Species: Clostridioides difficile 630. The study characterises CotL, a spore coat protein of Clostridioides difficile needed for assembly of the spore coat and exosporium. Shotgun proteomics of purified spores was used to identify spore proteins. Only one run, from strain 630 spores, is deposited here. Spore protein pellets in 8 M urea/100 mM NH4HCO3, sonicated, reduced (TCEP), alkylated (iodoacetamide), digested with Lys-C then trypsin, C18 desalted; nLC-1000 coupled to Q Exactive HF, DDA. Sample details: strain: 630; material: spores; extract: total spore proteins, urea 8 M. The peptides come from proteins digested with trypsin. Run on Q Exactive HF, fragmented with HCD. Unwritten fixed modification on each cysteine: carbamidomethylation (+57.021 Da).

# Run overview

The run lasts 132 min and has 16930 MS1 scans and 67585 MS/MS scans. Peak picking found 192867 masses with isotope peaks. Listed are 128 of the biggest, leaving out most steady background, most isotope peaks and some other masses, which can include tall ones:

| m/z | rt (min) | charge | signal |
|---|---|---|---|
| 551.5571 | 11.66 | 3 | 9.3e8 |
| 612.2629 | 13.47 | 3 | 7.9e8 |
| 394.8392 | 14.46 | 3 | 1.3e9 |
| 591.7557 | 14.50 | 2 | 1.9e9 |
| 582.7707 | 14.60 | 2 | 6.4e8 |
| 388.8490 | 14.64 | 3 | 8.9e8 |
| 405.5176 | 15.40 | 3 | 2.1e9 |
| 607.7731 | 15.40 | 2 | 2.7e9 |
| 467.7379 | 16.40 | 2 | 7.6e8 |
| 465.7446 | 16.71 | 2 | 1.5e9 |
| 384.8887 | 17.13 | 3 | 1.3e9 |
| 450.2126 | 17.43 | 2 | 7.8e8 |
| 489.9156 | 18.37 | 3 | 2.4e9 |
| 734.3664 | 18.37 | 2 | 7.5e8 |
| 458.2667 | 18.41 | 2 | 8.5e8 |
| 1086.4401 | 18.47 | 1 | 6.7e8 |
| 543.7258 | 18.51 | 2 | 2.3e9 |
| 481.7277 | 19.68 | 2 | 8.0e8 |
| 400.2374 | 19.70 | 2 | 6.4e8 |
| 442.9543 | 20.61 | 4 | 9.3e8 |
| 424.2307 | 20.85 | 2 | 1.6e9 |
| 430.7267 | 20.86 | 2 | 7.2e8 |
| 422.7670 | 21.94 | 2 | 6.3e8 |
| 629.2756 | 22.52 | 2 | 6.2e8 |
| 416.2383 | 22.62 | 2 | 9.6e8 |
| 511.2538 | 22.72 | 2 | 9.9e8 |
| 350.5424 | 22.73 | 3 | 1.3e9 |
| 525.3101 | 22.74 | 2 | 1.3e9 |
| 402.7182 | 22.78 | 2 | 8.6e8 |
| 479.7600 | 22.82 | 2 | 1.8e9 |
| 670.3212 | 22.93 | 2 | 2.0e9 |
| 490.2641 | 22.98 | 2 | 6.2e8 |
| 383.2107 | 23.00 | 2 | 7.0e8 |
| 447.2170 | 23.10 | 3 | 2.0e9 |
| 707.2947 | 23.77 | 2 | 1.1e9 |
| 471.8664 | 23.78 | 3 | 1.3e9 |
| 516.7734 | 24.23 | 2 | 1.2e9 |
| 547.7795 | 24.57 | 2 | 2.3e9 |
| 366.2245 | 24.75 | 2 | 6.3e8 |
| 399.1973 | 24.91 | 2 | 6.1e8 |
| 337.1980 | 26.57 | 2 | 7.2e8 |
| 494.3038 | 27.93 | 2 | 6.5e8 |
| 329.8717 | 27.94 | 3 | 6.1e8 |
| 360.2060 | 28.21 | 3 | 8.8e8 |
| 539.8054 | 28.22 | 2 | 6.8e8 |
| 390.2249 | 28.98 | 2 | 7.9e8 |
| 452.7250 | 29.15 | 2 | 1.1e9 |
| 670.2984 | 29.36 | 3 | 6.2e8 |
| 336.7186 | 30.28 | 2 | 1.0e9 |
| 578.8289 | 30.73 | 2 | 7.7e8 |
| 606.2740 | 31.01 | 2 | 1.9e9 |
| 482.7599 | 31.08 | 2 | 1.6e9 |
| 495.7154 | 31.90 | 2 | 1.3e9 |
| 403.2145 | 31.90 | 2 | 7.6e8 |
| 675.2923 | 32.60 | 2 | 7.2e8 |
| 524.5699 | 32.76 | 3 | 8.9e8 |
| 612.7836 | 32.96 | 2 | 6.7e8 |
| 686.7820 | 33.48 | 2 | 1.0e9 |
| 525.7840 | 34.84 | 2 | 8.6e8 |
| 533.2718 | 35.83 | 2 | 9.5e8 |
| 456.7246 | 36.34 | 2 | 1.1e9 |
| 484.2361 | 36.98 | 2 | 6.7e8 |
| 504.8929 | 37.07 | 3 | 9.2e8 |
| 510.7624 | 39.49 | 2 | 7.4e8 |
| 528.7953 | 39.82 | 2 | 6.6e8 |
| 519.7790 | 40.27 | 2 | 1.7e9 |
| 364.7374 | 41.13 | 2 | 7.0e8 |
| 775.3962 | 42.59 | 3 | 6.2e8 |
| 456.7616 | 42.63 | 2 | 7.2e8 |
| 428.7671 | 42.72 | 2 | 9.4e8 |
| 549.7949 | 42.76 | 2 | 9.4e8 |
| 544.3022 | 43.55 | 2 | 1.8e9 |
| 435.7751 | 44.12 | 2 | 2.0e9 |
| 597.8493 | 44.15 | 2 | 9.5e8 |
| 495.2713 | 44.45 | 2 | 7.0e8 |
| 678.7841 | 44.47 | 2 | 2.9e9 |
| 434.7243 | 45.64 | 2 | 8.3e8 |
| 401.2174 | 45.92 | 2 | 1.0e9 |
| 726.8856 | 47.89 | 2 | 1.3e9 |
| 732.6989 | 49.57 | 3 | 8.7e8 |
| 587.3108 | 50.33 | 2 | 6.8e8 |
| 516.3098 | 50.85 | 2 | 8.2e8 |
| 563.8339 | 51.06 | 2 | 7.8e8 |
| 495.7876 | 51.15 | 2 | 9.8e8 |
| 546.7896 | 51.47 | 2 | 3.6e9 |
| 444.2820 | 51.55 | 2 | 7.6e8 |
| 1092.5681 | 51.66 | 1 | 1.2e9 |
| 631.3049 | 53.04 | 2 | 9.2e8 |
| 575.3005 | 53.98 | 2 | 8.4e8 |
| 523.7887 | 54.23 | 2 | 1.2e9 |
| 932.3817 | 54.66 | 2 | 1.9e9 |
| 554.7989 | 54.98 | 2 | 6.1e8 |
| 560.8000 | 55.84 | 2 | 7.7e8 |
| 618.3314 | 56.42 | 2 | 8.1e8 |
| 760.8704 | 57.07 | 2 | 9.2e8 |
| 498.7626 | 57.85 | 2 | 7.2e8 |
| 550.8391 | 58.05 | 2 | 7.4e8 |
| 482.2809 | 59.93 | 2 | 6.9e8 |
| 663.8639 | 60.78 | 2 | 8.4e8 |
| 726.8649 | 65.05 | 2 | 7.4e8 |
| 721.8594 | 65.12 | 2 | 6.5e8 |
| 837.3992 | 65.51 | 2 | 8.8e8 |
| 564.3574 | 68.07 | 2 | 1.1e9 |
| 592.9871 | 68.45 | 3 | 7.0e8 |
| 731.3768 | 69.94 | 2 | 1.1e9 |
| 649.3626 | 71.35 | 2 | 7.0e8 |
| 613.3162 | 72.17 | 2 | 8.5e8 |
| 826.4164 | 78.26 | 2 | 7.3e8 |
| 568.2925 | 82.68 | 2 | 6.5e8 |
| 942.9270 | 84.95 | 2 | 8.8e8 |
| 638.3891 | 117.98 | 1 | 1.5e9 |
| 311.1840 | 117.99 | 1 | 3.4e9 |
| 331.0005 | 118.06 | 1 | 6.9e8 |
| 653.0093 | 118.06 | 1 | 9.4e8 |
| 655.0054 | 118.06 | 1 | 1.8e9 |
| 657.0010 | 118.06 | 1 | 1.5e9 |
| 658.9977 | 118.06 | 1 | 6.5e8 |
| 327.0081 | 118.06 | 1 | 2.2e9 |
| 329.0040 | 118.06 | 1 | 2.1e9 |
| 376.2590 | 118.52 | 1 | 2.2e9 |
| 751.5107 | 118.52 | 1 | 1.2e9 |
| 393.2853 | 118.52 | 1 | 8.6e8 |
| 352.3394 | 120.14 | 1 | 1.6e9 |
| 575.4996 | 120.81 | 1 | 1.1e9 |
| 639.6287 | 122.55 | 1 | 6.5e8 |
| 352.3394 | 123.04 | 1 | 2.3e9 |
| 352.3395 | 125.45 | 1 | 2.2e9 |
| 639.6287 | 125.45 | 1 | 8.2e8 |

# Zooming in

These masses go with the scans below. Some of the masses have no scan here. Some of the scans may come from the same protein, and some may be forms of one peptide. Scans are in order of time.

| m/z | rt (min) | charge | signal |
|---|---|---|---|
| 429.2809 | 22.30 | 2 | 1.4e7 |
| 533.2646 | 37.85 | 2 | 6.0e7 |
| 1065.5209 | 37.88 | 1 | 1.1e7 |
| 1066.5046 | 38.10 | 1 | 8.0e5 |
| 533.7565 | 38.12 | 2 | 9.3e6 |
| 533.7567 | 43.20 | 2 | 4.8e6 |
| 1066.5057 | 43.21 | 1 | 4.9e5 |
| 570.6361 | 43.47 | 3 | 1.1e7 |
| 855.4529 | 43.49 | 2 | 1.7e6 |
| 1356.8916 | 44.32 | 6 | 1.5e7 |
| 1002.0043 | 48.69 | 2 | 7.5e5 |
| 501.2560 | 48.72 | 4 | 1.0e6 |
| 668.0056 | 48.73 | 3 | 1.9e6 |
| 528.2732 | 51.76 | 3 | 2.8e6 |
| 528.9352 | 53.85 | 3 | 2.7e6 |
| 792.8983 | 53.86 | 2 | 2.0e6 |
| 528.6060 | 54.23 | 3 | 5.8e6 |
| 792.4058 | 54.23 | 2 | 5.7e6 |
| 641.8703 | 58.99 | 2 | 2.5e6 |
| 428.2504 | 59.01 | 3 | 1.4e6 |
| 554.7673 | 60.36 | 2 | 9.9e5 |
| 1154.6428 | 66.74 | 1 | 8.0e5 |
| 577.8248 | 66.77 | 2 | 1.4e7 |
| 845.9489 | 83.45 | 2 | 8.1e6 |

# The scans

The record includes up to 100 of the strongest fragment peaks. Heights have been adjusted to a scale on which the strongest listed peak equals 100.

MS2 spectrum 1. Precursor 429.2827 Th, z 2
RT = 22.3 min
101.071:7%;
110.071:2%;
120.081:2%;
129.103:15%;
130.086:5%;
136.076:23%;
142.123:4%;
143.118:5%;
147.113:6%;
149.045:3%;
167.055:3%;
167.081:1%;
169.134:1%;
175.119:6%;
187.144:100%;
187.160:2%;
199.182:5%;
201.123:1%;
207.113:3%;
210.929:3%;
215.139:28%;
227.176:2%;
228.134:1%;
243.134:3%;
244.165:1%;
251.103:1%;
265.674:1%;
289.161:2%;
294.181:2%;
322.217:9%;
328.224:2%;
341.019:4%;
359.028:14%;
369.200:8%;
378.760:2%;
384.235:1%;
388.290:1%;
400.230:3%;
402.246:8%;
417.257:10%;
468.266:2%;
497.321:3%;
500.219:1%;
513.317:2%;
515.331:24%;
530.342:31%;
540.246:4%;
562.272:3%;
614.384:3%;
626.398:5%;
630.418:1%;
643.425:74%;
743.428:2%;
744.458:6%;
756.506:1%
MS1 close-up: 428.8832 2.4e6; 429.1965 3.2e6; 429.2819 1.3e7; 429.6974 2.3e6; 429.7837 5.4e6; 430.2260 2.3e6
Fragment assignments:
147.113 → y1+ +K
417.257 → y3+ +NR
530.342 → y4+ +L
265.674 → y4++
643.425 → y5+ +I
322.217 → y5++
756.506 → y6+ +I
378.760 → y6++
215.139 → b2+ +TI
328.224 → b3+ +I
129.103 → y1-H2O+
130.086 → y1-NH3+
400.230 → y3-NH3+
513.317 → y4-NH3+
626.398 → y5-NH3+
187.144 → a2+
199.182 → int(II-CO)
227.176 → int(II)
228.134 → int(LN)
384.235 → int(LNR)
497.321 → int(ILNR)
Candidate peptides:
- TIILNRK: 99%
Protein: Nitroreductase-family protein (CD630_11250, Q18AY4)

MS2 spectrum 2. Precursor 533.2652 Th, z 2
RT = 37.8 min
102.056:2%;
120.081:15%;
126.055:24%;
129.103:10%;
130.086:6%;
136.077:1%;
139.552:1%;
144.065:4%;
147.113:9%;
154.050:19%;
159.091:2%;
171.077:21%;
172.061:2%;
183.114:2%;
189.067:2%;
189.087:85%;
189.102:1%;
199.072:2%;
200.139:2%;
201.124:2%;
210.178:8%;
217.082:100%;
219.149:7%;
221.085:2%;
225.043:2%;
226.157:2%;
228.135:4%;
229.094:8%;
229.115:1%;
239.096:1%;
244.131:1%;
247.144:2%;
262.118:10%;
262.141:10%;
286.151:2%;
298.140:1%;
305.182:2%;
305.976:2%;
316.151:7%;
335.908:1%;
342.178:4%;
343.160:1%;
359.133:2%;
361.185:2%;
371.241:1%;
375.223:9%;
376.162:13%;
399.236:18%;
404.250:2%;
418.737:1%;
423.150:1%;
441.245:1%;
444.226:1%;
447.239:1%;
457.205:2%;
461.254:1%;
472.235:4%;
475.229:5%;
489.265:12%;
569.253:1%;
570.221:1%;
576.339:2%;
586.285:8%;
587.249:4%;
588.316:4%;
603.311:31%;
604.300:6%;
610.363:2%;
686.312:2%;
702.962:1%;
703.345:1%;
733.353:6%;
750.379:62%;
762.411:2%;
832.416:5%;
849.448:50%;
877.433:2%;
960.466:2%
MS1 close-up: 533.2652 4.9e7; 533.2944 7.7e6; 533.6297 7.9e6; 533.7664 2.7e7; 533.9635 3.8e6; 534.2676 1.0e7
Fragment assignments:
147.113 → y1+ +K
262.141 → y2+ +D
375.223 → y3+ +L
489.265 → y4+ +N
603.311 → y5+ +N
750.379 → y6+ +F
849.448 → y7+ +V
217.082 → b2+ +SE
316.151 → b3+ +V
129.103 → y1-H2O+
130.086 → y1-NH3+
244.131 → y2-H2O+
586.285 → y5-NH3+
733.353 → y6-NH3+
832.416 → y7-NH3+
199.072 → b2-H2O+
298.140 → b3-H2O+
189.087 → a2+
200.139 → int(NL-CO)
219.149 → int(VF-CO)
228.135 → int(NL)
229.094 → int(NN)
247.144 → int(VF)
262.118 → int(FN)
342.178 → int(NNL)
343.160 → int(NLD)
361.185 → int(VFN)
376.162 → int(FNN)
457.205 → int(NNLD)
475.229 → int(VFNN)
102.056 → imm E
120.081 → imm F
Candidate peptides:
- SEVFNNLDK: 99%
Protein: Nitroreductase-family protein (CD630_11250, Q18AY4)

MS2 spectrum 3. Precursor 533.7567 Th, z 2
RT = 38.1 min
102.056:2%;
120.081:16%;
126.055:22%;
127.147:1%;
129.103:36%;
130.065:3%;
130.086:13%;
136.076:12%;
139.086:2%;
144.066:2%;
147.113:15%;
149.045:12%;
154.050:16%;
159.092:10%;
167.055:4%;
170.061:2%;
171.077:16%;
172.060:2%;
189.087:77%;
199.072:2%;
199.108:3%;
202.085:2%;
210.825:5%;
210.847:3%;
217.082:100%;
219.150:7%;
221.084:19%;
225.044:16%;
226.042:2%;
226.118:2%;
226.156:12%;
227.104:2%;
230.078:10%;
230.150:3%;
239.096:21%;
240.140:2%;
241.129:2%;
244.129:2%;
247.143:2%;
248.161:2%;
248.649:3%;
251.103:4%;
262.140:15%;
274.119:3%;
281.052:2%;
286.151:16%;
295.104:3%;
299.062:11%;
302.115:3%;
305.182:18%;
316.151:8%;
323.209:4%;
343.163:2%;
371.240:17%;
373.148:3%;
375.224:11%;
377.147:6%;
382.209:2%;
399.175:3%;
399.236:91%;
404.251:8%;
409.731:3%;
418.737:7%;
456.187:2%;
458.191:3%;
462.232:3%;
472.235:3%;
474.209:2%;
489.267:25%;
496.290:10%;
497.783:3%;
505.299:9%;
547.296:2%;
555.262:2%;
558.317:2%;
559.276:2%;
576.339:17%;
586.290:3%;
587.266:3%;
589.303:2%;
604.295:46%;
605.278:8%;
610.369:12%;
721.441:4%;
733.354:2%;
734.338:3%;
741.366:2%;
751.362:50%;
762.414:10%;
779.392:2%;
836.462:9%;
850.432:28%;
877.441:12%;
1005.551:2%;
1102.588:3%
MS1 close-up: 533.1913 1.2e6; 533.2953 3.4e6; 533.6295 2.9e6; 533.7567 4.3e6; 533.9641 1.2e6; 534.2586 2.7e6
Compared with scan 2, the neutral mass is about 0.98 Da heavier. Recurring here: that scan's b2+, b3+, y1+, y2+, y3+ and y4+. Shifted by that mass: scan 2's y5+ to 604.295, y6+ to 751.362, y7+ to 850.432.
Fragment assignments:
147.113 → y1+ +K
262.140 → y2+ +D
375.224 → y3+ +L
489.267 → y4+ +N
604.295 → y5+ +N[Deamidated]
751.362 → y6+ +F
850.432 → y7+ +V
217.082 → b2+ +SE
316.151 → b3+ +V
129.103 → y1-H2O+
130.086 → y1-NH3+
244.129 → y2-H2O+
586.290 → y5-H2O+
587.266 → y5-NH3+
733.354 → y6-H2O+
734.338 → y6-NH3+
199.072 → b2-H2O+
189.087 → a2+
202.085 → int(N[Deamidated]N-CO)
219.150 → int(VF-CO)
230.078 → int(N[Deamidated]N)
247.143 → int(VF)
343.163 → int(N[Deamidated]NL)
377.147 → int(FN[Deamidated]N)
458.191 → int(N[Deamidated]NLD)
102.056 → imm E
120.081 → imm F
Candidate peptides:
- SEVFN[Deamidated]NLDK: 98%
Protein: Nitroreductase-family protein (CD630_11250, Q18AY4)

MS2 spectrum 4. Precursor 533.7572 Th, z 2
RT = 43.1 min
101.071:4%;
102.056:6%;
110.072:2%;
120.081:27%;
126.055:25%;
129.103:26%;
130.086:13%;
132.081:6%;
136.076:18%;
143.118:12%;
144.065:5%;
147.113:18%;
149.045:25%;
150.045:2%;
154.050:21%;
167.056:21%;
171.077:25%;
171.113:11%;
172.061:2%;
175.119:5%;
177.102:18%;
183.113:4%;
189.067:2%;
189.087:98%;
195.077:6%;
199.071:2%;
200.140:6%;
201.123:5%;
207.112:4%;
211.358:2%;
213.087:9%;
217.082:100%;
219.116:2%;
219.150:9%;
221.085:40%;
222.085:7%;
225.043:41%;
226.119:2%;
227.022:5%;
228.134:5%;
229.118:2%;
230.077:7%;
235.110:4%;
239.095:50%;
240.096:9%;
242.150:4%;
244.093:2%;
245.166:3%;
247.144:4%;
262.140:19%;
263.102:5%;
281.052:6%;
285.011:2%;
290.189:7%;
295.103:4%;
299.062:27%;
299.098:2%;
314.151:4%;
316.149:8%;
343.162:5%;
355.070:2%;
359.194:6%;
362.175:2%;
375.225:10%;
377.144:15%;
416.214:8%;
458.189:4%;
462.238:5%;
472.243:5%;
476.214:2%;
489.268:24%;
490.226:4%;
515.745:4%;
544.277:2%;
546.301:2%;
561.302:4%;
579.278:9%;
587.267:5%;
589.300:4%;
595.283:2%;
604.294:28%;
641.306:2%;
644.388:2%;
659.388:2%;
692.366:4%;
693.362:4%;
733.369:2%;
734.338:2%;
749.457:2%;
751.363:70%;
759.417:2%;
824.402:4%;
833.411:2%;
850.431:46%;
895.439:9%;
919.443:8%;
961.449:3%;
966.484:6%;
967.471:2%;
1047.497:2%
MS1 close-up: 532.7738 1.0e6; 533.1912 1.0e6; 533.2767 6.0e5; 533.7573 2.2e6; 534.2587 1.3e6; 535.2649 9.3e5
Same precursor as scan 3, but 5 min later. Shared peaks include scan 3's b3+, y1+, y2+, y3+, y4+, y5+, y6+ and y7+.
Fragment assignments:
147.113 → y1+ +K
262.140 → y2+ +D
375.225 → y3+ +L
489.268 → y4+ +N
604.294 → y5+ +N[Deamidated]
751.363 → y6+ +F
850.431 → y7+ +V
217.082 → b2+ +SE
316.149 → b3+ +V
129.103 → y1-H2O+
130.086 → y1-NH3+
472.243 → y4-NH3+
587.267 → y5-NH3+
734.338 → y6-NH3+
833.411 → y7-NH3+
199.071 → b2-H2O+
189.087 → a2+
200.140 → int(NL-CO)
201.123 → int(EV-CO)
219.150 → int(VF-CO)
228.134 → int(NL)
229.118 → int(EV)
230.077 → int(N[Deamidated]N)
235.110 → int(FN[Deamidated]-CO)
247.144 → int(VF)
263.102 → int(FN[Deamidated])
343.162 → int(N[Deamidated]NL)
377.144 → int(FN[Deamidated]N)
458.189 → int(N[Deamidated]NLD)
476.214 → int(VFN[Deamidated]N)
490.226 → int(FN[Deamidated]NL)
102.056 → imm E
120.081 → imm F
Candidate peptides:
- SEVFN[Deamidated]NLDK: 98%
Protein: Nitroreductase-family protein (CD630_11250, Q18AY4)

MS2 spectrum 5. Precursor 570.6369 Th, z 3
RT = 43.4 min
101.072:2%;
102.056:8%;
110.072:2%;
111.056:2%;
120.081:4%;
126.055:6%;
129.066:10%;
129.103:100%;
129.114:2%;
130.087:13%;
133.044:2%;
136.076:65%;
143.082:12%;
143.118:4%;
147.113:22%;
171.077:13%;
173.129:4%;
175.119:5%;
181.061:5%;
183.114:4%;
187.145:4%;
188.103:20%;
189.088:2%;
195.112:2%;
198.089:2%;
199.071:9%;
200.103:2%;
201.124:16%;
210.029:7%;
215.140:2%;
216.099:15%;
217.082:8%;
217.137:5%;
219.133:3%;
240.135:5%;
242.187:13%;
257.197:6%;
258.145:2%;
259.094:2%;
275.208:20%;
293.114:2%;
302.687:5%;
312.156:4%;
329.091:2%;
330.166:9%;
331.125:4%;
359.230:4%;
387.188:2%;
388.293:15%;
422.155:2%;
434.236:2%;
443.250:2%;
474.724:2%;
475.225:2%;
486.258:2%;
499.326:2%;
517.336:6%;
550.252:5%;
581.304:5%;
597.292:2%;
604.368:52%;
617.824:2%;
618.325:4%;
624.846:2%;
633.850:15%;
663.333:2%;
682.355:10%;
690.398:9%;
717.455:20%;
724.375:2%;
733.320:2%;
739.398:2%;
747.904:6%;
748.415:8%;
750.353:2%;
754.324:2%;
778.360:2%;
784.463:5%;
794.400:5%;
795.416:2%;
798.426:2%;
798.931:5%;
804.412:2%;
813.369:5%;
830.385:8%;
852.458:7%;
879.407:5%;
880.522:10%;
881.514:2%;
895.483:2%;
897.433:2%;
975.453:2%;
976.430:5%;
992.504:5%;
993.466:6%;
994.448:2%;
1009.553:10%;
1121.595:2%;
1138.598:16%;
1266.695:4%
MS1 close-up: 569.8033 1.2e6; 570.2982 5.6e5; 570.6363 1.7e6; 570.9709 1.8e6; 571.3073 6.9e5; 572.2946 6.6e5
Fragment assignments:
147.113 → y1+ +K
275.208 → y2+ +K
388.293 → y3+ +I
517.336 → y4+ +E
604.368 → y5+ +S
302.687 → y5++
717.455 → y6+ +L
359.230 → y6++
880.522 → y7+ +Y
1009.553 → y8+ +E
1138.598 → y9+ +E
1266.695 → y10+ +K
633.850 → y10++
690.398 → y11++ +I
747.904 → y12++ +D
798.426 → y13++ +T
216.099 → b2+ +NT
331.125 → b3+ +D
830.385 → b7+
993.466 → b8+ +Y
597.292 → b10++ +LS
129.103 → y1-H2O+
130.087 → y1-NH3+
257.197 → y2-H2O+
499.326 → y4-H2O+
624.846 → y10-H2O++
739.398 → y12-NH3++
198.089 → b2-H2O+
199.071 → b2-NH3+
813.369 → b7-NH3+
975.453 → b8-H2O+
976.430 → b8-NH3+
188.103 → a2+
173.129 → int(LS-CO)
183.114 → int(LS-H2O)
189.088 → int(TD-CO)
201.124 → int(LS)
217.082 → int(TD)
240.135 → int(KE-H2O)
242.187 → int(IK)
258.145 → int(KE)
259.094 → int(EE)
293.114 → int(EY)
312.156 → int(TDI-H2O)
330.166 → int(TDI)
387.188 → int(KEE)
422.155 → int(EEY)
443.250 → int(LSEI)
486.258 → int(DIKE)
550.252 → int(KEEY)
102.056 → imm E
136.076 → imm Y
Candidate peptides:
- NTDIKEEYLSEIKK: 99%
Protein: Nitroreductase-family protein (CD630_11250, Q18AY4)

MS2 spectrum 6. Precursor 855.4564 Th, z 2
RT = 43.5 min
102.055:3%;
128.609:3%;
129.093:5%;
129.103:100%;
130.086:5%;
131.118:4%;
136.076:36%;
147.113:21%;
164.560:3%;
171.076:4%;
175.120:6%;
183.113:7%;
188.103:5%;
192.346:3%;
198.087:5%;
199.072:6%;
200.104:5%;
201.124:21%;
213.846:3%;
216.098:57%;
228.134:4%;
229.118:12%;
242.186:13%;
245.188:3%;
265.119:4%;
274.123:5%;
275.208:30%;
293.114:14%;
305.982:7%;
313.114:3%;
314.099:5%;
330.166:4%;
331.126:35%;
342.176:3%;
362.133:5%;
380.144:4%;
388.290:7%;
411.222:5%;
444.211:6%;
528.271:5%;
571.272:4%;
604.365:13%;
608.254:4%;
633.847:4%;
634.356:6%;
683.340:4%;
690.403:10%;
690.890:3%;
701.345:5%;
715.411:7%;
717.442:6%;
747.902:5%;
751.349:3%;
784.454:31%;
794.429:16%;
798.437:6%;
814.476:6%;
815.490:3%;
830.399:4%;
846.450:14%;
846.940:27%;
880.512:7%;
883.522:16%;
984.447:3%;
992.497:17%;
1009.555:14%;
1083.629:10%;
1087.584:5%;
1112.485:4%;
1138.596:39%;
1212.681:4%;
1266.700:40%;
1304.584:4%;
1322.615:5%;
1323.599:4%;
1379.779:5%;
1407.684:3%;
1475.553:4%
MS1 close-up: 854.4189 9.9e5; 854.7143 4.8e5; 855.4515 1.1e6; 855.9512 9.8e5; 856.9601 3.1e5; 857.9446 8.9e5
The same neutral mass as scan 5, at another charge and at about the same time. The peaks in common include scan 5's y7+, y8+, y9+, y10+, y10++, y11++, y12++ and y13++.
Fragment assignments:
147.113 → y1+ +K
275.208 → y2+ +K
388.290 → y3+ +I
604.365 → y5+ +SE
717.442 → y6+ +L
880.512 → y7+ +Y
1009.555 → y8+ +E
1138.596 → y9+ +E
1266.700 → y10+ +K
633.847 → y10++
1379.779 → y11+ +I
690.403 → y11++
747.902 → y12++ +D
798.437 → y13++ +T
216.098 → b2+ +NT
331.126 → b3+ +D
444.211 → b4+ +I
701.345 → b6+ +KE
830.399 → b7+ +E
1322.615 → b11+
129.103 → y1-H2O+
130.086 → y1-NH3+
198.087 → b2-H2O+
199.072 → b2-NH3+
313.114 → b3-H2O+
314.099 → b3-NH3+
683.340 → b6-H2O+
1304.584 → b11-H2O+
188.103 → a2+
846.450 → prec-H2O++
846.940 → prec-NH3++
183.113 → int(LS-H2O)
201.124 → int(LS)
229.118 → int(DI)
242.186 → int(IK)
265.119 → int(EY-CO)
293.114 → int(EY)
330.166 → int(TDI)
102.055 → imm E
136.076 → imm Y
Candidate peptides:
- NTDIKEEYLSEIKK: 90%
Protein: Nitroreductase-family protein (CD630_11250, Q18AY4)

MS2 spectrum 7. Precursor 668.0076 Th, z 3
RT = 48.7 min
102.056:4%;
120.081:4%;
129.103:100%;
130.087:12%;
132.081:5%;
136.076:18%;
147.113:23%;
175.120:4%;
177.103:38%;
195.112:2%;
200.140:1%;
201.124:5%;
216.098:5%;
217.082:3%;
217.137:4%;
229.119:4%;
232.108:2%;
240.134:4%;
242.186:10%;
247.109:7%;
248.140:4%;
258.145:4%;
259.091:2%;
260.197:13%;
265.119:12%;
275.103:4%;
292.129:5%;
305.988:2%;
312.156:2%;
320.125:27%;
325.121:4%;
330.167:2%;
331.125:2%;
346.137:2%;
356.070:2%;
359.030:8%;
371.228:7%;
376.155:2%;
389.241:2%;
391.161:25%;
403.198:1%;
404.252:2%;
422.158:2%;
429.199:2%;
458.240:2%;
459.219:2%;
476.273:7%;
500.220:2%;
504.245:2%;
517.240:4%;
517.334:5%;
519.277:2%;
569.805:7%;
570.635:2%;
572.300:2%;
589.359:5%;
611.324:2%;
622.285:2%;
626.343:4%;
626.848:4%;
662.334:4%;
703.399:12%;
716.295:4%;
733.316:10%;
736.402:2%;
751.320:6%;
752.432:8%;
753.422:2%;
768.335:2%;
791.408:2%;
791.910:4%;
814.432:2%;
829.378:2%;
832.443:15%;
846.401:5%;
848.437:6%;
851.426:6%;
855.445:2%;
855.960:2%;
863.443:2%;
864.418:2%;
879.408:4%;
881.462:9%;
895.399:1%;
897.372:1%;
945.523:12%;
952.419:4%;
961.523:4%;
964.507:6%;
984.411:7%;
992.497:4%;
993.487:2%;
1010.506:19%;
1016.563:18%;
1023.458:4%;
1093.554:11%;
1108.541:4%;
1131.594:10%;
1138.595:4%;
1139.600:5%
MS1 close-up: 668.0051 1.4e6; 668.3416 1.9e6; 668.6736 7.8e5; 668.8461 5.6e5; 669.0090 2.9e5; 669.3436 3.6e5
Fragment assignments:
147.113 → y1+ +K
260.197 → y2+ +I
389.241 → y3+ +E
476.273 → y4+ +S
589.359 → y5+ +L
752.432 → y6+ +Y
881.462 → y7+ +E
1010.506 → y8+ +E
1138.595 → y9+ +K
569.805 → y9++
626.343 → y10++ +I
791.408 → y13++ +NTD
855.445 → y14++ +K
570.635 → y14+++
751.320 → b6+
864.418 → b7+ +I
992.497 → b8+ +K
129.103 → y1-H2O+
130.087 → y1-NH3+
371.228 → y3-H2O+
863.443 → y7-H2O+
993.487 → y8-NH3+
275.103 → b2-H2O+
403.198 → b3-H2O+
517.240 → b4-H2O+
733.316 → b6-H2O+
846.401 → b7-H2O+
102.056 → a1+
265.119 → a2+
662.334 → prec-NH3+++
312.156 → int(TDI-H2O)
330.167 → int(TDI)
331.125 → int(NTD)
422.158 → int(EEY)
459.219 → int(KNTD)
136.076 → imm Y
626.848 → y10++ iso1
791.910 → y13++ iso1
1139.600 → y9+ iso1
Candidate peptides:
- EYKNTDIKEEYLSEIK: 99%
Protein: Nitroreductase-family protein (CD630_11250, Q18AY4)
Likely interfering peptide: LKELDEVAYVR (2+, m/z 667.87): y1+ 175.120, b2+ 242.186, y6+ 736.402, y7+ 851.426, y8+ 964.507, y9+ 1093.554

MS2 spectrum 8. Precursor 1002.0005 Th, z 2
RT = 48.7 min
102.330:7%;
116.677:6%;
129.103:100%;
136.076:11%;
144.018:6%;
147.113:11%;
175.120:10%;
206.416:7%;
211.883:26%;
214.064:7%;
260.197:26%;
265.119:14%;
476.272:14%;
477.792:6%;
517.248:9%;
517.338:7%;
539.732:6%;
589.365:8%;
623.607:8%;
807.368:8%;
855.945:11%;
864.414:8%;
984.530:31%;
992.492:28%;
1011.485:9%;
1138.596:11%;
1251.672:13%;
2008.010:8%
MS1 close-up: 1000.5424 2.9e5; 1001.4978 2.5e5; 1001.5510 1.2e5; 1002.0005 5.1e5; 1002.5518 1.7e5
Fragment assignments:
147.113 → y1+ +K
260.197 → y2+ +I
476.272 → y4+ +SE
589.365 → y5+ +L
1138.596 → y9+
1251.672 → y10+ +I
864.414 → b7+
992.492 → b8+ +K
129.103 → y1-H2O+
517.248 → b4-H2O+
265.119 → a2+
136.076 → imm Y
Candidate peptides:
- EYKNTDIKEEYLSEIK selected as M+1: 50%
- EYKN[Deamidated]TDIKEEYLSEIK: 35%
The extra dalton could be deamidation or an isotope peak.
Protein: Nitroreductase-family protein (CD630_11250, Q18AY4)

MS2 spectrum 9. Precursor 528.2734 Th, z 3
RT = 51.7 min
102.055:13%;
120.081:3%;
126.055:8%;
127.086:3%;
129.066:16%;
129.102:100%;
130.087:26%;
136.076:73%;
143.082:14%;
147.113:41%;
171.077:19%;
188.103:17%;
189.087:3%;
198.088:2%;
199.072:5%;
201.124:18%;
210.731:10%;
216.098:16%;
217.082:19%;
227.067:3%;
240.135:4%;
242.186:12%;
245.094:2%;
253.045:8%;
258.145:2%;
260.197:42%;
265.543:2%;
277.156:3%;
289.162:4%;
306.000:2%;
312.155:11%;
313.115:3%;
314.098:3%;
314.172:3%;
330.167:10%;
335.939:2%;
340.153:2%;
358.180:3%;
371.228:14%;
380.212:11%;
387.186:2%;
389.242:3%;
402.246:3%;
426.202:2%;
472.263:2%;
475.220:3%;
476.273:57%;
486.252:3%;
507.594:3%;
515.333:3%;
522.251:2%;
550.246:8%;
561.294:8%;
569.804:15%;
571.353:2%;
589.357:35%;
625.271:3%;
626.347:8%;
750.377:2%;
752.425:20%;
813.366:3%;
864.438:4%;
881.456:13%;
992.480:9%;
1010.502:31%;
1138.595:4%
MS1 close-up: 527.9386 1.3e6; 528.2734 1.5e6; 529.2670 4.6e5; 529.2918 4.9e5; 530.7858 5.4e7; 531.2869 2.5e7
Fragment assignments:
147.113 → y1+ +K
260.197 → y2+ +I
389.242 → y3+ +E
476.273 → y4+ +S
589.357 → y5+ +L
752.425 → y6+ +Y
881.456 → y7+ +E
1010.502 → y8+ +E
1138.595 → y9+ +K
569.804 → y9++
626.347 → y10++ +I
216.098 → b2+ +NT
129.102 → y1-H2O+
130.087 → y1-NH3+
242.186 → y2-H2O+
371.228 → y3-H2O+
571.353 → y5-H2O+
864.438 → y7-NH3+
561.294 → y9-NH3++
198.088 → b2-H2O+
199.072 → b2-NH3+
313.115 → b3-H2O+
314.098 → b3-NH3+
426.202 → b4-H2O+
813.366 → b7-NH3+
188.103 → a2+
189.087 → int(TD-CO)
201.124 → int(LS)
217.082 → int(TD)
240.135 → int(KE-H2O)
258.145 → int(KE)
277.156 → int(YL)
312.155 → int(TDI-H2O)
330.167 → int(TDI)
387.186 → int(KEE)
102.055 → imm E
136.076 → imm Y
Candidate peptides:
- NTDIKEEYLSEIK selected as M+1: 99%
Protein: Nitroreductase-family protein (CD630_11250, Q18AY4)

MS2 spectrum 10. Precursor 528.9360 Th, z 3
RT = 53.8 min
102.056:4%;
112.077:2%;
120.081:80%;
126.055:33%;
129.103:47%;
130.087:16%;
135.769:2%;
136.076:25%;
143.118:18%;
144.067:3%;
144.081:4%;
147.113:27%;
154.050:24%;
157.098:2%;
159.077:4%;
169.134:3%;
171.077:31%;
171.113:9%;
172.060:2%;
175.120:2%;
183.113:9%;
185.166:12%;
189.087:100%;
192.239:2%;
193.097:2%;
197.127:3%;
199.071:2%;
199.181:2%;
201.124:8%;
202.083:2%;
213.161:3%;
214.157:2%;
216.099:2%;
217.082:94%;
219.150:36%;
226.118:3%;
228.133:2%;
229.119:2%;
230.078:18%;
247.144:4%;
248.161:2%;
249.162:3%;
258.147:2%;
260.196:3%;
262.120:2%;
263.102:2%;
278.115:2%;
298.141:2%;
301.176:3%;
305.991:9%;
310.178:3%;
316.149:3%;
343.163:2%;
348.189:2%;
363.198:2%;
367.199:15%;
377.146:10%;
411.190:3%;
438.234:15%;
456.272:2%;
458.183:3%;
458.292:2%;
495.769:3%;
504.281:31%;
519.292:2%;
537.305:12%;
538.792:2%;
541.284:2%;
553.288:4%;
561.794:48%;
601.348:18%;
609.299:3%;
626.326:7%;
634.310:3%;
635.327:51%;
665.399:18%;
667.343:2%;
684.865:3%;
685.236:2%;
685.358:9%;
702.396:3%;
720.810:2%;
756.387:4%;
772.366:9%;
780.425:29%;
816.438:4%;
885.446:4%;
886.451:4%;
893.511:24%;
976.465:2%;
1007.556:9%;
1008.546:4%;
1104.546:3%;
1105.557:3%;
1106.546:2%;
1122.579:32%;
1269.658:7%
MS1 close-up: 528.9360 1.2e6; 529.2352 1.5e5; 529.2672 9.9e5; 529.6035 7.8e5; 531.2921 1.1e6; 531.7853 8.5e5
Against scan 4, the neutral mass is about 518.29 Da heavier. Recurring here: that scan's b2+, b3+ and y1+. Moved by the same mass: that scan's y2+ to 780.425 (y7+ here), y3+ to 893.511 (y8+ here), y4+ to 1007.556 (y9+ here), y5+ to 1122.579 (y10+ here), y6+ to 1269.658 (y11+ here).
Fragment assignments:
147.113 → y1+ +K
310.178 → y2+ +Y
367.199 → y3+ +G
438.234 → y4+ +A
537.305 → y5+ +V
665.399 → y6+ +K
780.425 → y7+ +D
893.511 → y8+ +L
1007.556 → y9+ +N
504.281 → y9++
1122.579 → y10+ +N[Deamidated]
561.794 → y10++
1269.658 → y11+ +F
635.327 → y11++
684.865 → y12++ +V
217.082 → b2+ +SE
316.149 → b3+ +V
129.103 → y1-H2O+
130.087 → y1-NH3+
495.769 → y9-NH3++
1105.557 → y10-NH3+
626.326 → y11-H2O++
199.071 → b2-H2O+
298.141 → b3-H2O+
189.087 → a2+
143.118 → int(VA-CO)
171.113 → int(VA)
201.124 → int(EV-CO)
202.083 → int(N[Deamidated]N-CO)
219.150 → int(VF-CO)
228.133 → int(NL)
229.119 → int(EV)
230.078 → int(N[Deamidated]N)
247.144 → int(VF)
263.102 → int(FN[Deamidated])
343.163 → int(N[Deamidated]NL)
377.146 → int(FN[Deamidated]N)
102.056 → imm E
120.081 → imm F
136.076 → imm Y
Candidate peptides:
- SEVFN[Deamidated]NLDKVAGYK: 98%
Protein: Nitroreductase-family protein (CD630_11250, Q18AY4)

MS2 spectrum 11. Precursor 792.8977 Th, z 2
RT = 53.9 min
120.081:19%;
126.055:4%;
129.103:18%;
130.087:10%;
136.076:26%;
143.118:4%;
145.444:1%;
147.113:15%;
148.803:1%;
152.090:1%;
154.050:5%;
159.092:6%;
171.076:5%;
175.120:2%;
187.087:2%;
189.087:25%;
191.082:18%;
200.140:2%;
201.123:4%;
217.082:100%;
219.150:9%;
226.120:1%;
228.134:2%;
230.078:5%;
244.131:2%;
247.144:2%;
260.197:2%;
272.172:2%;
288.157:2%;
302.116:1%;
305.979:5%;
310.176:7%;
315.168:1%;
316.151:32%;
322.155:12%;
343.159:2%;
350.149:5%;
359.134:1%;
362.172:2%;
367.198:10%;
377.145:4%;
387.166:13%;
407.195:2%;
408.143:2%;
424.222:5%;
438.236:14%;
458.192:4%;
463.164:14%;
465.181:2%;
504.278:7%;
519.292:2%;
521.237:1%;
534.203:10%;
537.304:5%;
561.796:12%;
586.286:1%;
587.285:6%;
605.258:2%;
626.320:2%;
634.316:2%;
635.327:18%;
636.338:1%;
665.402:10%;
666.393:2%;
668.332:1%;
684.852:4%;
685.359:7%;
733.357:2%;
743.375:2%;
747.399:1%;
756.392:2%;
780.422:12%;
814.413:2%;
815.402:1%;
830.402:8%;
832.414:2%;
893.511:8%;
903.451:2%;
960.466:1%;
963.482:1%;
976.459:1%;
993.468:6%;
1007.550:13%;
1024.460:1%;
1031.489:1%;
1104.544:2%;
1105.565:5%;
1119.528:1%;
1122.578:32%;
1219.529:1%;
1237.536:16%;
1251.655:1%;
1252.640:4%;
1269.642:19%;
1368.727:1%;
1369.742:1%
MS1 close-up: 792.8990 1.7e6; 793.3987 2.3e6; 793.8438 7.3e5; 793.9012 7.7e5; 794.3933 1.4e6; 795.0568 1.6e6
Same neutral mass as scan 10, in a different charge state and at about the same time. Shared peaks include scan 10's y7+, y8+, y9+, y9++, y10+, y10++, y11+ and y11++.
Fragment assignments:
147.113 → y1+ +K
310.176 → y2+ +Y
367.198 → y3+ +G
438.236 → y4+ +A
537.304 → y5+ +V
665.402 → y6+ +K
780.422 → y7+ +D
893.511 → y8+ +L
1007.550 → y9+ +N
504.278 → y9++
1122.578 → y10+ +N[Deamidated]
561.796 → y10++
1269.642 → y11+ +F
635.327 → y11++
1368.727 → y12+ +V
217.082 → b2+ +SE
316.151 → b3+ +V
129.103 → y1-H2O+
130.087 → y1-NH3+
1105.565 → y10-NH3+
626.320 → y11-H2O++
189.087 → a2+
288.157 → a3+
200.140 → int(NL-CO)
219.150 → int(VF-CO)
228.134 → int(NL)
230.078 → int(N[Deamidated]N)
244.131 → int(DK)
247.144 → int(VF)
343.159 → int(N[Deamidated]NL)
362.172 → int(VFN[Deamidated])
377.145 → int(FN[Deamidated]N)
458.192 → int(N[Deamidated]NLD)
120.081 → imm F
136.076 → imm Y
1369.742 → y12+ iso1
Candidate peptides:
- SEVFN[Deamidated]NLDKVAGYK: 99%
Protein: Nitroreductase-family protein (CD630_11250, Q18AY4)

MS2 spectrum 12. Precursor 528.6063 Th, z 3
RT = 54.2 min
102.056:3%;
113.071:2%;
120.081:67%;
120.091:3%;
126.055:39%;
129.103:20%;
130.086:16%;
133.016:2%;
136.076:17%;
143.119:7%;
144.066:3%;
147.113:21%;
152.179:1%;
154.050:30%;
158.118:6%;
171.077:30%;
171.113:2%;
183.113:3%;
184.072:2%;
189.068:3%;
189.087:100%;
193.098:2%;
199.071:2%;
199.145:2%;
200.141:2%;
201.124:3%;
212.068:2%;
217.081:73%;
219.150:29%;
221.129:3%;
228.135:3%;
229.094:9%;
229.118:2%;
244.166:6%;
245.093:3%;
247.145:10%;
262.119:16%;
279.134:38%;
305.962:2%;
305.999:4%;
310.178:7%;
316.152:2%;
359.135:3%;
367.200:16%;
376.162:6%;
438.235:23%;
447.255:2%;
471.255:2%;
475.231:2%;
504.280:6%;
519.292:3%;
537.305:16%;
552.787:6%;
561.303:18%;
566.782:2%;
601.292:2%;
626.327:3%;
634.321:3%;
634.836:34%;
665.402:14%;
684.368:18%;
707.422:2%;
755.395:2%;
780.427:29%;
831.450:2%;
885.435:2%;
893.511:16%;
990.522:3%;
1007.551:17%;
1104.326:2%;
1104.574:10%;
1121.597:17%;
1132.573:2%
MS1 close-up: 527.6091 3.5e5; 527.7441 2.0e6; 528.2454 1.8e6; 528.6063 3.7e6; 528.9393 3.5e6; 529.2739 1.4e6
Against scan 11, this peptide measures about 0.98 Da lighter. Recurring here: scan 11's y3+, y4+, y5+, y6+, y7+, y8+, y9+ and y9++. Shifted by that mass, divided by the ion's charge: scan 11's y10+ to 1121.597, y10++ to 561.303, y11++ to 634.836.
Fragment assignments:
147.113 → y1+ +K
310.178 → y2+ +Y
367.200 → y3+ +G
438.235 → y4+ +A
537.305 → y5+ +V
665.402 → y6+ +K
780.427 → y7+ +D
893.511 → y8+ +L
447.255 → y8++
1007.551 → y9+ +N
504.280 → y9++
1121.597 → y10+ +N
561.303 → y10++
634.836 → y11++ +F
684.368 → y12++ +V
217.081 → b2+ +SE
316.152 → b3+ +V
129.103 → y1-H2O+
130.086 → y1-NH3+
990.522 → y9-NH3+
1104.574 → y10-NH3+
552.787 → y10-NH3++
626.327 → y11-NH3++
199.071 → b2-H2O+
189.087 → a2+
143.119 → int(VA-CO)
171.113 → int(VA)
200.141 → int(NL-CO)
201.124 → int(EV-CO)
219.150 → int(VF-CO)
228.135 → int(NL)
229.094 → int(NN)
229.118 → int(EV)
247.145 → int(VF)
262.119 → int(FN)
376.162 → int(FNN)
471.255 → int(NLDK)
475.231 → int(VFNN)
102.056 → imm E
120.081 → imm F
136.076 → imm Y
Candidate peptides:
- SEVFNNLDKVAGYK: 99%
Protein: Nitroreductase-family protein (CD630_11250, Q18AY4)

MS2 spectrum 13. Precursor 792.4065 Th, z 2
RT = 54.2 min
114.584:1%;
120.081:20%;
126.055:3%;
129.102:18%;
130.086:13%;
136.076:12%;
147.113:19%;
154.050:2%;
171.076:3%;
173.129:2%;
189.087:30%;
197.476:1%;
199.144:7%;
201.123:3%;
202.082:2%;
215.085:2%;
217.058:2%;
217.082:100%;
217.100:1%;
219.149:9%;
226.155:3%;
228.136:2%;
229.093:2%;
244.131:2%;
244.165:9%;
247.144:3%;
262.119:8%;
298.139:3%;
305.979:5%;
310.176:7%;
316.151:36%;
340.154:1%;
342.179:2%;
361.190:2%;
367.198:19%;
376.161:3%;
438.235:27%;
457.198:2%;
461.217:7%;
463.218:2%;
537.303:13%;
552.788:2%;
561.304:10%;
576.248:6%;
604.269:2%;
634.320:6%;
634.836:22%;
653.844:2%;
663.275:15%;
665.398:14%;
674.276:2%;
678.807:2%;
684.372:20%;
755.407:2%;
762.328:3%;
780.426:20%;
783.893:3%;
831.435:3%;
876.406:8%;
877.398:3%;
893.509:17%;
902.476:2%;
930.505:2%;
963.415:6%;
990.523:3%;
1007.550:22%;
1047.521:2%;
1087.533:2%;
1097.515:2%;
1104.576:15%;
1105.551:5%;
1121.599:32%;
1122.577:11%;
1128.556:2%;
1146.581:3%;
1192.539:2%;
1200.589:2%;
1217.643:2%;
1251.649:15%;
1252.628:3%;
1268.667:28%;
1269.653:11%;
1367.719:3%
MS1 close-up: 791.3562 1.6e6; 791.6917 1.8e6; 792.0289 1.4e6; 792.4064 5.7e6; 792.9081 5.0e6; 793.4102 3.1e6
The same neutral mass as scan 12, in a different charge state and at about the same time. The peaks in common include that scan's y6+, y7+, y8+, y9+, y10+, y10++, y11++ and y12++.
Fragment assignments:
147.113 → y1+ +K
310.176 → y2+ +Y
367.198 → y3+ +G
438.235 → y4+ +A
537.303 → y5+ +V
665.398 → y6+ +K
780.426 → y7+ +D
893.509 → y8+ +L
1007.550 → y9+ +N
1121.599 → y10+ +N
561.304 → y10++
1268.667 → y11+ +F
634.836 → y11++
1367.719 → y12+ +V
684.372 → y12++
217.082 → b2+ +SE
316.151 → b3+ +V
463.218 → b4+ +F
1047.521 → b9+
1146.581 → b10+ +V
129.102 → y1-H2O+
130.086 → y1-NH3+
990.523 → y9-NH3+
1104.576 → y10-NH3+
552.788 → y10-NH3++
1251.649 → y11-NH3+
298.139 → b3-H2O+
674.276 → b6-NH3+
1200.589 → b11-NH3+
189.087 → a2+
783.893 → prec-NH3++
219.149 → int(VF-CO)
228.136 → int(NL)
229.093 → int(NN)
244.131 → int(DK)
247.144 → int(VF)
262.119 → int(FN)
342.179 → int(NNL)
361.190 → int(VFN)
376.161 → int(FNN)
120.081 → imm F
136.076 → imm Y
Candidate peptides:
- SEVFNNLDKVAGYK: 99%
Protein: Nitroreductase-family protein (CD630_11250, Q18AY4)

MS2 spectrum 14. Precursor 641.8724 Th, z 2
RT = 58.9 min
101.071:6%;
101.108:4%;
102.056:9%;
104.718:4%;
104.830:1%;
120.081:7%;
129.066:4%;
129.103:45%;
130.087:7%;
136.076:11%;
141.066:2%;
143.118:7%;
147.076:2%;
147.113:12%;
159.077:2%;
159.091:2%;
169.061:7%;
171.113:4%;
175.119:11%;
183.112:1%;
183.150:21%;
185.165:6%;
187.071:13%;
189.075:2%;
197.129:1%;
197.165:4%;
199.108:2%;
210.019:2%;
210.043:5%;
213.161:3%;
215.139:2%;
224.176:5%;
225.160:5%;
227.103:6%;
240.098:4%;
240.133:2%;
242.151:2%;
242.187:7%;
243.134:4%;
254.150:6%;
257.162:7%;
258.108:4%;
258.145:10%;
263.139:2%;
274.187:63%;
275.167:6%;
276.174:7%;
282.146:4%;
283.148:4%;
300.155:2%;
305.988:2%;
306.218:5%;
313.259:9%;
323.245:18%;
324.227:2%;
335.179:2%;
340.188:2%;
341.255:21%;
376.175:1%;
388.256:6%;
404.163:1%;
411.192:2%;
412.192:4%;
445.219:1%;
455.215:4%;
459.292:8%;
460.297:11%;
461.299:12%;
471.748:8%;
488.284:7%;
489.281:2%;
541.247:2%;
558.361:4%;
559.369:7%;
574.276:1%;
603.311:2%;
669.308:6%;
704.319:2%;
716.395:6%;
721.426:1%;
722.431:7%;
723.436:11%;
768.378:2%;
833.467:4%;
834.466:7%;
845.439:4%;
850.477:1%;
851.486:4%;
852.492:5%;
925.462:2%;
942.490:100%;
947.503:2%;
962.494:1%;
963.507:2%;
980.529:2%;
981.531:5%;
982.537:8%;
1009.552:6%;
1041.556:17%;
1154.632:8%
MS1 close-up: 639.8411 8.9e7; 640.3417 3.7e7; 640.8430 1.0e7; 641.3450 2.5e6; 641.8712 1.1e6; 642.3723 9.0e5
Fragment assignments:
175.119 → y1+ +R
274.187 → y2+ +V
488.284 → y4+ +VD
603.311 → y5+ +D
716.395 → y6+ +I
845.439 → y7+ +E
942.490 → y8+ +P
471.748 → y8++
1041.556 → y9+ +V
242.187 → b2+ +KL
341.255 → b3+ +V
1009.552 → b9+
257.162 → y2-NH3+
925.462 → y8-NH3+
224.176 → b2-H2O+
225.160 → b2-NH3+
323.245 → b3-H2O+
324.227 → b3-NH3+
101.108 → a1+
313.259 → a3+
185.165 → int(LV-CO)
197.129 → int(VP)
199.108 → int(PE-CO)
213.161 → int(LV)
215.139 → int(EI-CO)
227.103 → int(PE)
243.134 → int(EI)
340.188 → int(PEI)
455.215 → int(PEID)
669.308 → int(PEIDVD)
102.056 → imm E
Candidate peptides:
- KLVPEIDVDVR: 99%
Protein: Nitroreductase-family protein (CD630_11250, Q18AY4)

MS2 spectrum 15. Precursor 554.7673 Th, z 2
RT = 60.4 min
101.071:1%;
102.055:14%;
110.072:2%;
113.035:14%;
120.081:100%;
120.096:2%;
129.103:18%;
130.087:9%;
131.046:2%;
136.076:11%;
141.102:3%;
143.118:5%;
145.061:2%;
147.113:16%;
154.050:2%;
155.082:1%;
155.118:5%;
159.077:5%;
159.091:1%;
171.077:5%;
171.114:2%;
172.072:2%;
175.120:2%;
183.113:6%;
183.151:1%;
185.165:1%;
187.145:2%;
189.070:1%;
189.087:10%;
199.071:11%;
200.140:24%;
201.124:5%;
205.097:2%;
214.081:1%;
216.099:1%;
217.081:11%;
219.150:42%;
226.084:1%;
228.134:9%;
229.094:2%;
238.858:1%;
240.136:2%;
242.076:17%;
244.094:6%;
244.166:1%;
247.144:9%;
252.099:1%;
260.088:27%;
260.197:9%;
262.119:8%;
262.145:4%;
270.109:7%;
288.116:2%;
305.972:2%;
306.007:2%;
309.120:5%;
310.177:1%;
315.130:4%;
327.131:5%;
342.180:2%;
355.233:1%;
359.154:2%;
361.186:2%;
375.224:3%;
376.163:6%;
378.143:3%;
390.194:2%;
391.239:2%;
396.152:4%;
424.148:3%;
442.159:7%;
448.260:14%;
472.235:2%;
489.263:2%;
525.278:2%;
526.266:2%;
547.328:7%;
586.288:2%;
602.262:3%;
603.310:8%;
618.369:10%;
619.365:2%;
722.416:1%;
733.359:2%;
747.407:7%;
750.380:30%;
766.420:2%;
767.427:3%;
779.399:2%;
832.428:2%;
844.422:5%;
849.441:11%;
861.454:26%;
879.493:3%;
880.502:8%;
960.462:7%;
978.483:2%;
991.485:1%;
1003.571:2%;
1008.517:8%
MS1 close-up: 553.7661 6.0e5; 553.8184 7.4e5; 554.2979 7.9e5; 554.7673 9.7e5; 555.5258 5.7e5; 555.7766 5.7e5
Against scan 2, this peptide measures about 43.00 Da heavier. Recurring here: scan 2's y1+, y3+, y4+, y5+, y6+ and y7+. Shifted by that mass: scan 2's b2+ to 260.088, b3+ to 359.154.
Fragment assignments:
147.113 → y1+ +K
375.224 → y3+ +LD
489.263 → y4+ +N
603.310 → y5+ +N
750.380 → y6+ +F
849.441 → y7+ +V
978.483 → y8+ +E
131.046 → b1+ +[Carbamyl]-S
260.088 → b2+ +E
359.154 → b3+ +V
129.103 → y1-H2O+
130.087 → y1-NH3+
472.235 → y4-NH3+
586.288 → y5-NH3+
733.359 → y6-NH3+
832.428 → y7-NH3+
960.462 → y8-H2O+
242.076 → b2-H2O+
602.262 → b5-H2O+
342.180 → int(NNL)
361.186 → int(VFN)
376.163 → int(FNN)
102.055 → imm E
120.081 → imm F
Candidate peptides:
- [Carbamyl]-SEVFNNLDK: 90%
Protein: Nitroreductase-family protein (CD630_11250, Q18AY4)

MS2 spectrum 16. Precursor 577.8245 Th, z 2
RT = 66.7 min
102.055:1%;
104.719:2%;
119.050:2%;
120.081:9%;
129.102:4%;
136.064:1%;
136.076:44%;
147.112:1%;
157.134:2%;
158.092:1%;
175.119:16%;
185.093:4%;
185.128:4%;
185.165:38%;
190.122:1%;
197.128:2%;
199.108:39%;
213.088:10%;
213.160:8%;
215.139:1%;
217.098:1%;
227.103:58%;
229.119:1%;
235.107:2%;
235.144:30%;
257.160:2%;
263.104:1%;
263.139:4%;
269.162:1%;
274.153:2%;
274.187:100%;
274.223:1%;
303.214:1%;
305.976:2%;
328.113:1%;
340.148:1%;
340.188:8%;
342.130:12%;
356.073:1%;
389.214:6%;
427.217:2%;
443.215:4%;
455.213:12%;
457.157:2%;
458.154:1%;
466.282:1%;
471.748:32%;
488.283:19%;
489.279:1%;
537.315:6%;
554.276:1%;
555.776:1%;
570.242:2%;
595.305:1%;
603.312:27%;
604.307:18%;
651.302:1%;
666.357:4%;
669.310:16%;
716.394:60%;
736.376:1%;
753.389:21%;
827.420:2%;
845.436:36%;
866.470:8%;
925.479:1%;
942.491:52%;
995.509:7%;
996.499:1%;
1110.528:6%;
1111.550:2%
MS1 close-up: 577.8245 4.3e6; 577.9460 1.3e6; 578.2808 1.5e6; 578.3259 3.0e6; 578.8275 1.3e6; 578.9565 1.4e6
Compared with scan 14, the neutral mass is about 128.10 Da lighter. Shared peaks include that scan's y1+, y2+, y4+, y5+, y6+, y7+, y8+ and y8++. Moved by the same mass: scan 14's b3+ to 213.160 (b2+ here).
Fragment assignments:
175.119 → y1+ +R
274.187 → y2+ +V
389.214 → y3+ +D
488.283 → y4+ +V
603.312 → y5+ +D
716.394 → y6+ +I
845.436 → y7+ +E
942.491 → y8+ +P
471.748 → y8++
213.160 → b2+ +LV
158.092 → y1-NH3+
257.160 → y2-NH3+
827.420 → y7-H2O+
185.165 → a2+
197.128 → int(VP)
199.108 → int(PE-CO)
227.103 → int(PE)
229.119 → int(ID)
340.188 → int(PEI)
443.215 → int(IDVD)
455.213 → int(PEID)
669.310 → int(PEIDVD)
102.055 → imm E
Candidate peptides:
- LVPEIDVDVR: 99%
Protein: Nitroreductase-family protein (CD630_11250, Q18AY4)

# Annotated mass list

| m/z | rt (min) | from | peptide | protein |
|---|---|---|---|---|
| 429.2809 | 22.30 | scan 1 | TIILNRK | Nitroreductase-family protein (Q18AY4) |
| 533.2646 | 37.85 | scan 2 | SEVFNNLDK | Nitroreductase-family protein (Q18AY4) |
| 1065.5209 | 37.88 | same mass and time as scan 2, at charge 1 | SEVFNNLDK | Nitroreductase-family protein (Q18AY4) |
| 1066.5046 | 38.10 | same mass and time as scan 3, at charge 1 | SEVFN[Deamidated]NLDK | Nitroreductase-family protein (Q18AY4) |
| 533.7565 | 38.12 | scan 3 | SEVFN[Deamidated]NLDK | Nitroreductase-family protein (Q18AY4) |
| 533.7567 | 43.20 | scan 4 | SEVFN[Deamidated]NLDK | Nitroreductase-family protein (Q18AY4) |
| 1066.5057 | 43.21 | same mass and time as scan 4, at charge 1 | SEVFN[Deamidated]NLDK | Nitroreductase-family protein (Q18AY4) |
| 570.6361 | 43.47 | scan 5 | NTDIKEEYLSEIKK | Nitroreductase-family protein (Q18AY4) |
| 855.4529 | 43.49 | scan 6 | NTDIKEEYLSEIKK | Nitroreductase-family protein (Q18AY4) |
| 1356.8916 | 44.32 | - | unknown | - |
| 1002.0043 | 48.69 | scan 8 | EYKNTDIKEEYLSEIK selected as M+1 (uncertain) | Nitroreductase-family protein (Q18AY4) |
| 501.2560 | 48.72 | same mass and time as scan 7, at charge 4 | EYKNTDIKEEYLSEIK | Nitroreductase-family protein (Q18AY4) |
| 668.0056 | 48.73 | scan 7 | EYKNTDIKEEYLSEIK | Nitroreductase-family protein (Q18AY4) |
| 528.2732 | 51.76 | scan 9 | NTDIKEEYLSEIK selected as M+1 | Nitroreductase-family protein (Q18AY4) |
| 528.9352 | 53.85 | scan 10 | SEVFN[Deamidated]NLDKVAGYK | Nitroreductase-family protein (Q18AY4) |
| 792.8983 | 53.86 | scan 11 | SEVFN[Deamidated]NLDKVAGYK | Nitroreductase-family protein (Q18AY4) |
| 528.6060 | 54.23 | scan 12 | SEVFNNLDKVAGYK | Nitroreductase-family protein (Q18AY4) |
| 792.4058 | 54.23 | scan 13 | SEVFNNLDKVAGYK | Nitroreductase-family protein (Q18AY4) |
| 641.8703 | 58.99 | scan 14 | KLVPEIDVDVR | Nitroreductase-family protein (Q18AY4) |
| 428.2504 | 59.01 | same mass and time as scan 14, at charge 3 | KLVPEIDVDVR | Nitroreductase-family protein (Q18AY4) |
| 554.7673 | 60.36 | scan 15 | [Carbamyl]-SEVFNNLDK | Nitroreductase-family protein (Q18AY4) |
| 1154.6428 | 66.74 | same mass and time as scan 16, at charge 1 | LVPEIDVDVR | Nitroreductase-family protein (Q18AY4) |
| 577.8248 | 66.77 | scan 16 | LVPEIDVDVR | Nitroreductase-family protein (Q18AY4) |
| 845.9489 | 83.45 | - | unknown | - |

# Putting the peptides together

- Scans 1, 2, 3, 4, 5, 6, 7, 8, 9, 10, 11, 12, 13, 14, 15 and 16: 8 peptides of Nitroreductase-family protein (CD630_11250, Q18AY4). These scans cover residues 5-11, 15-31, 38-48 and 53-66 of its 289 residues.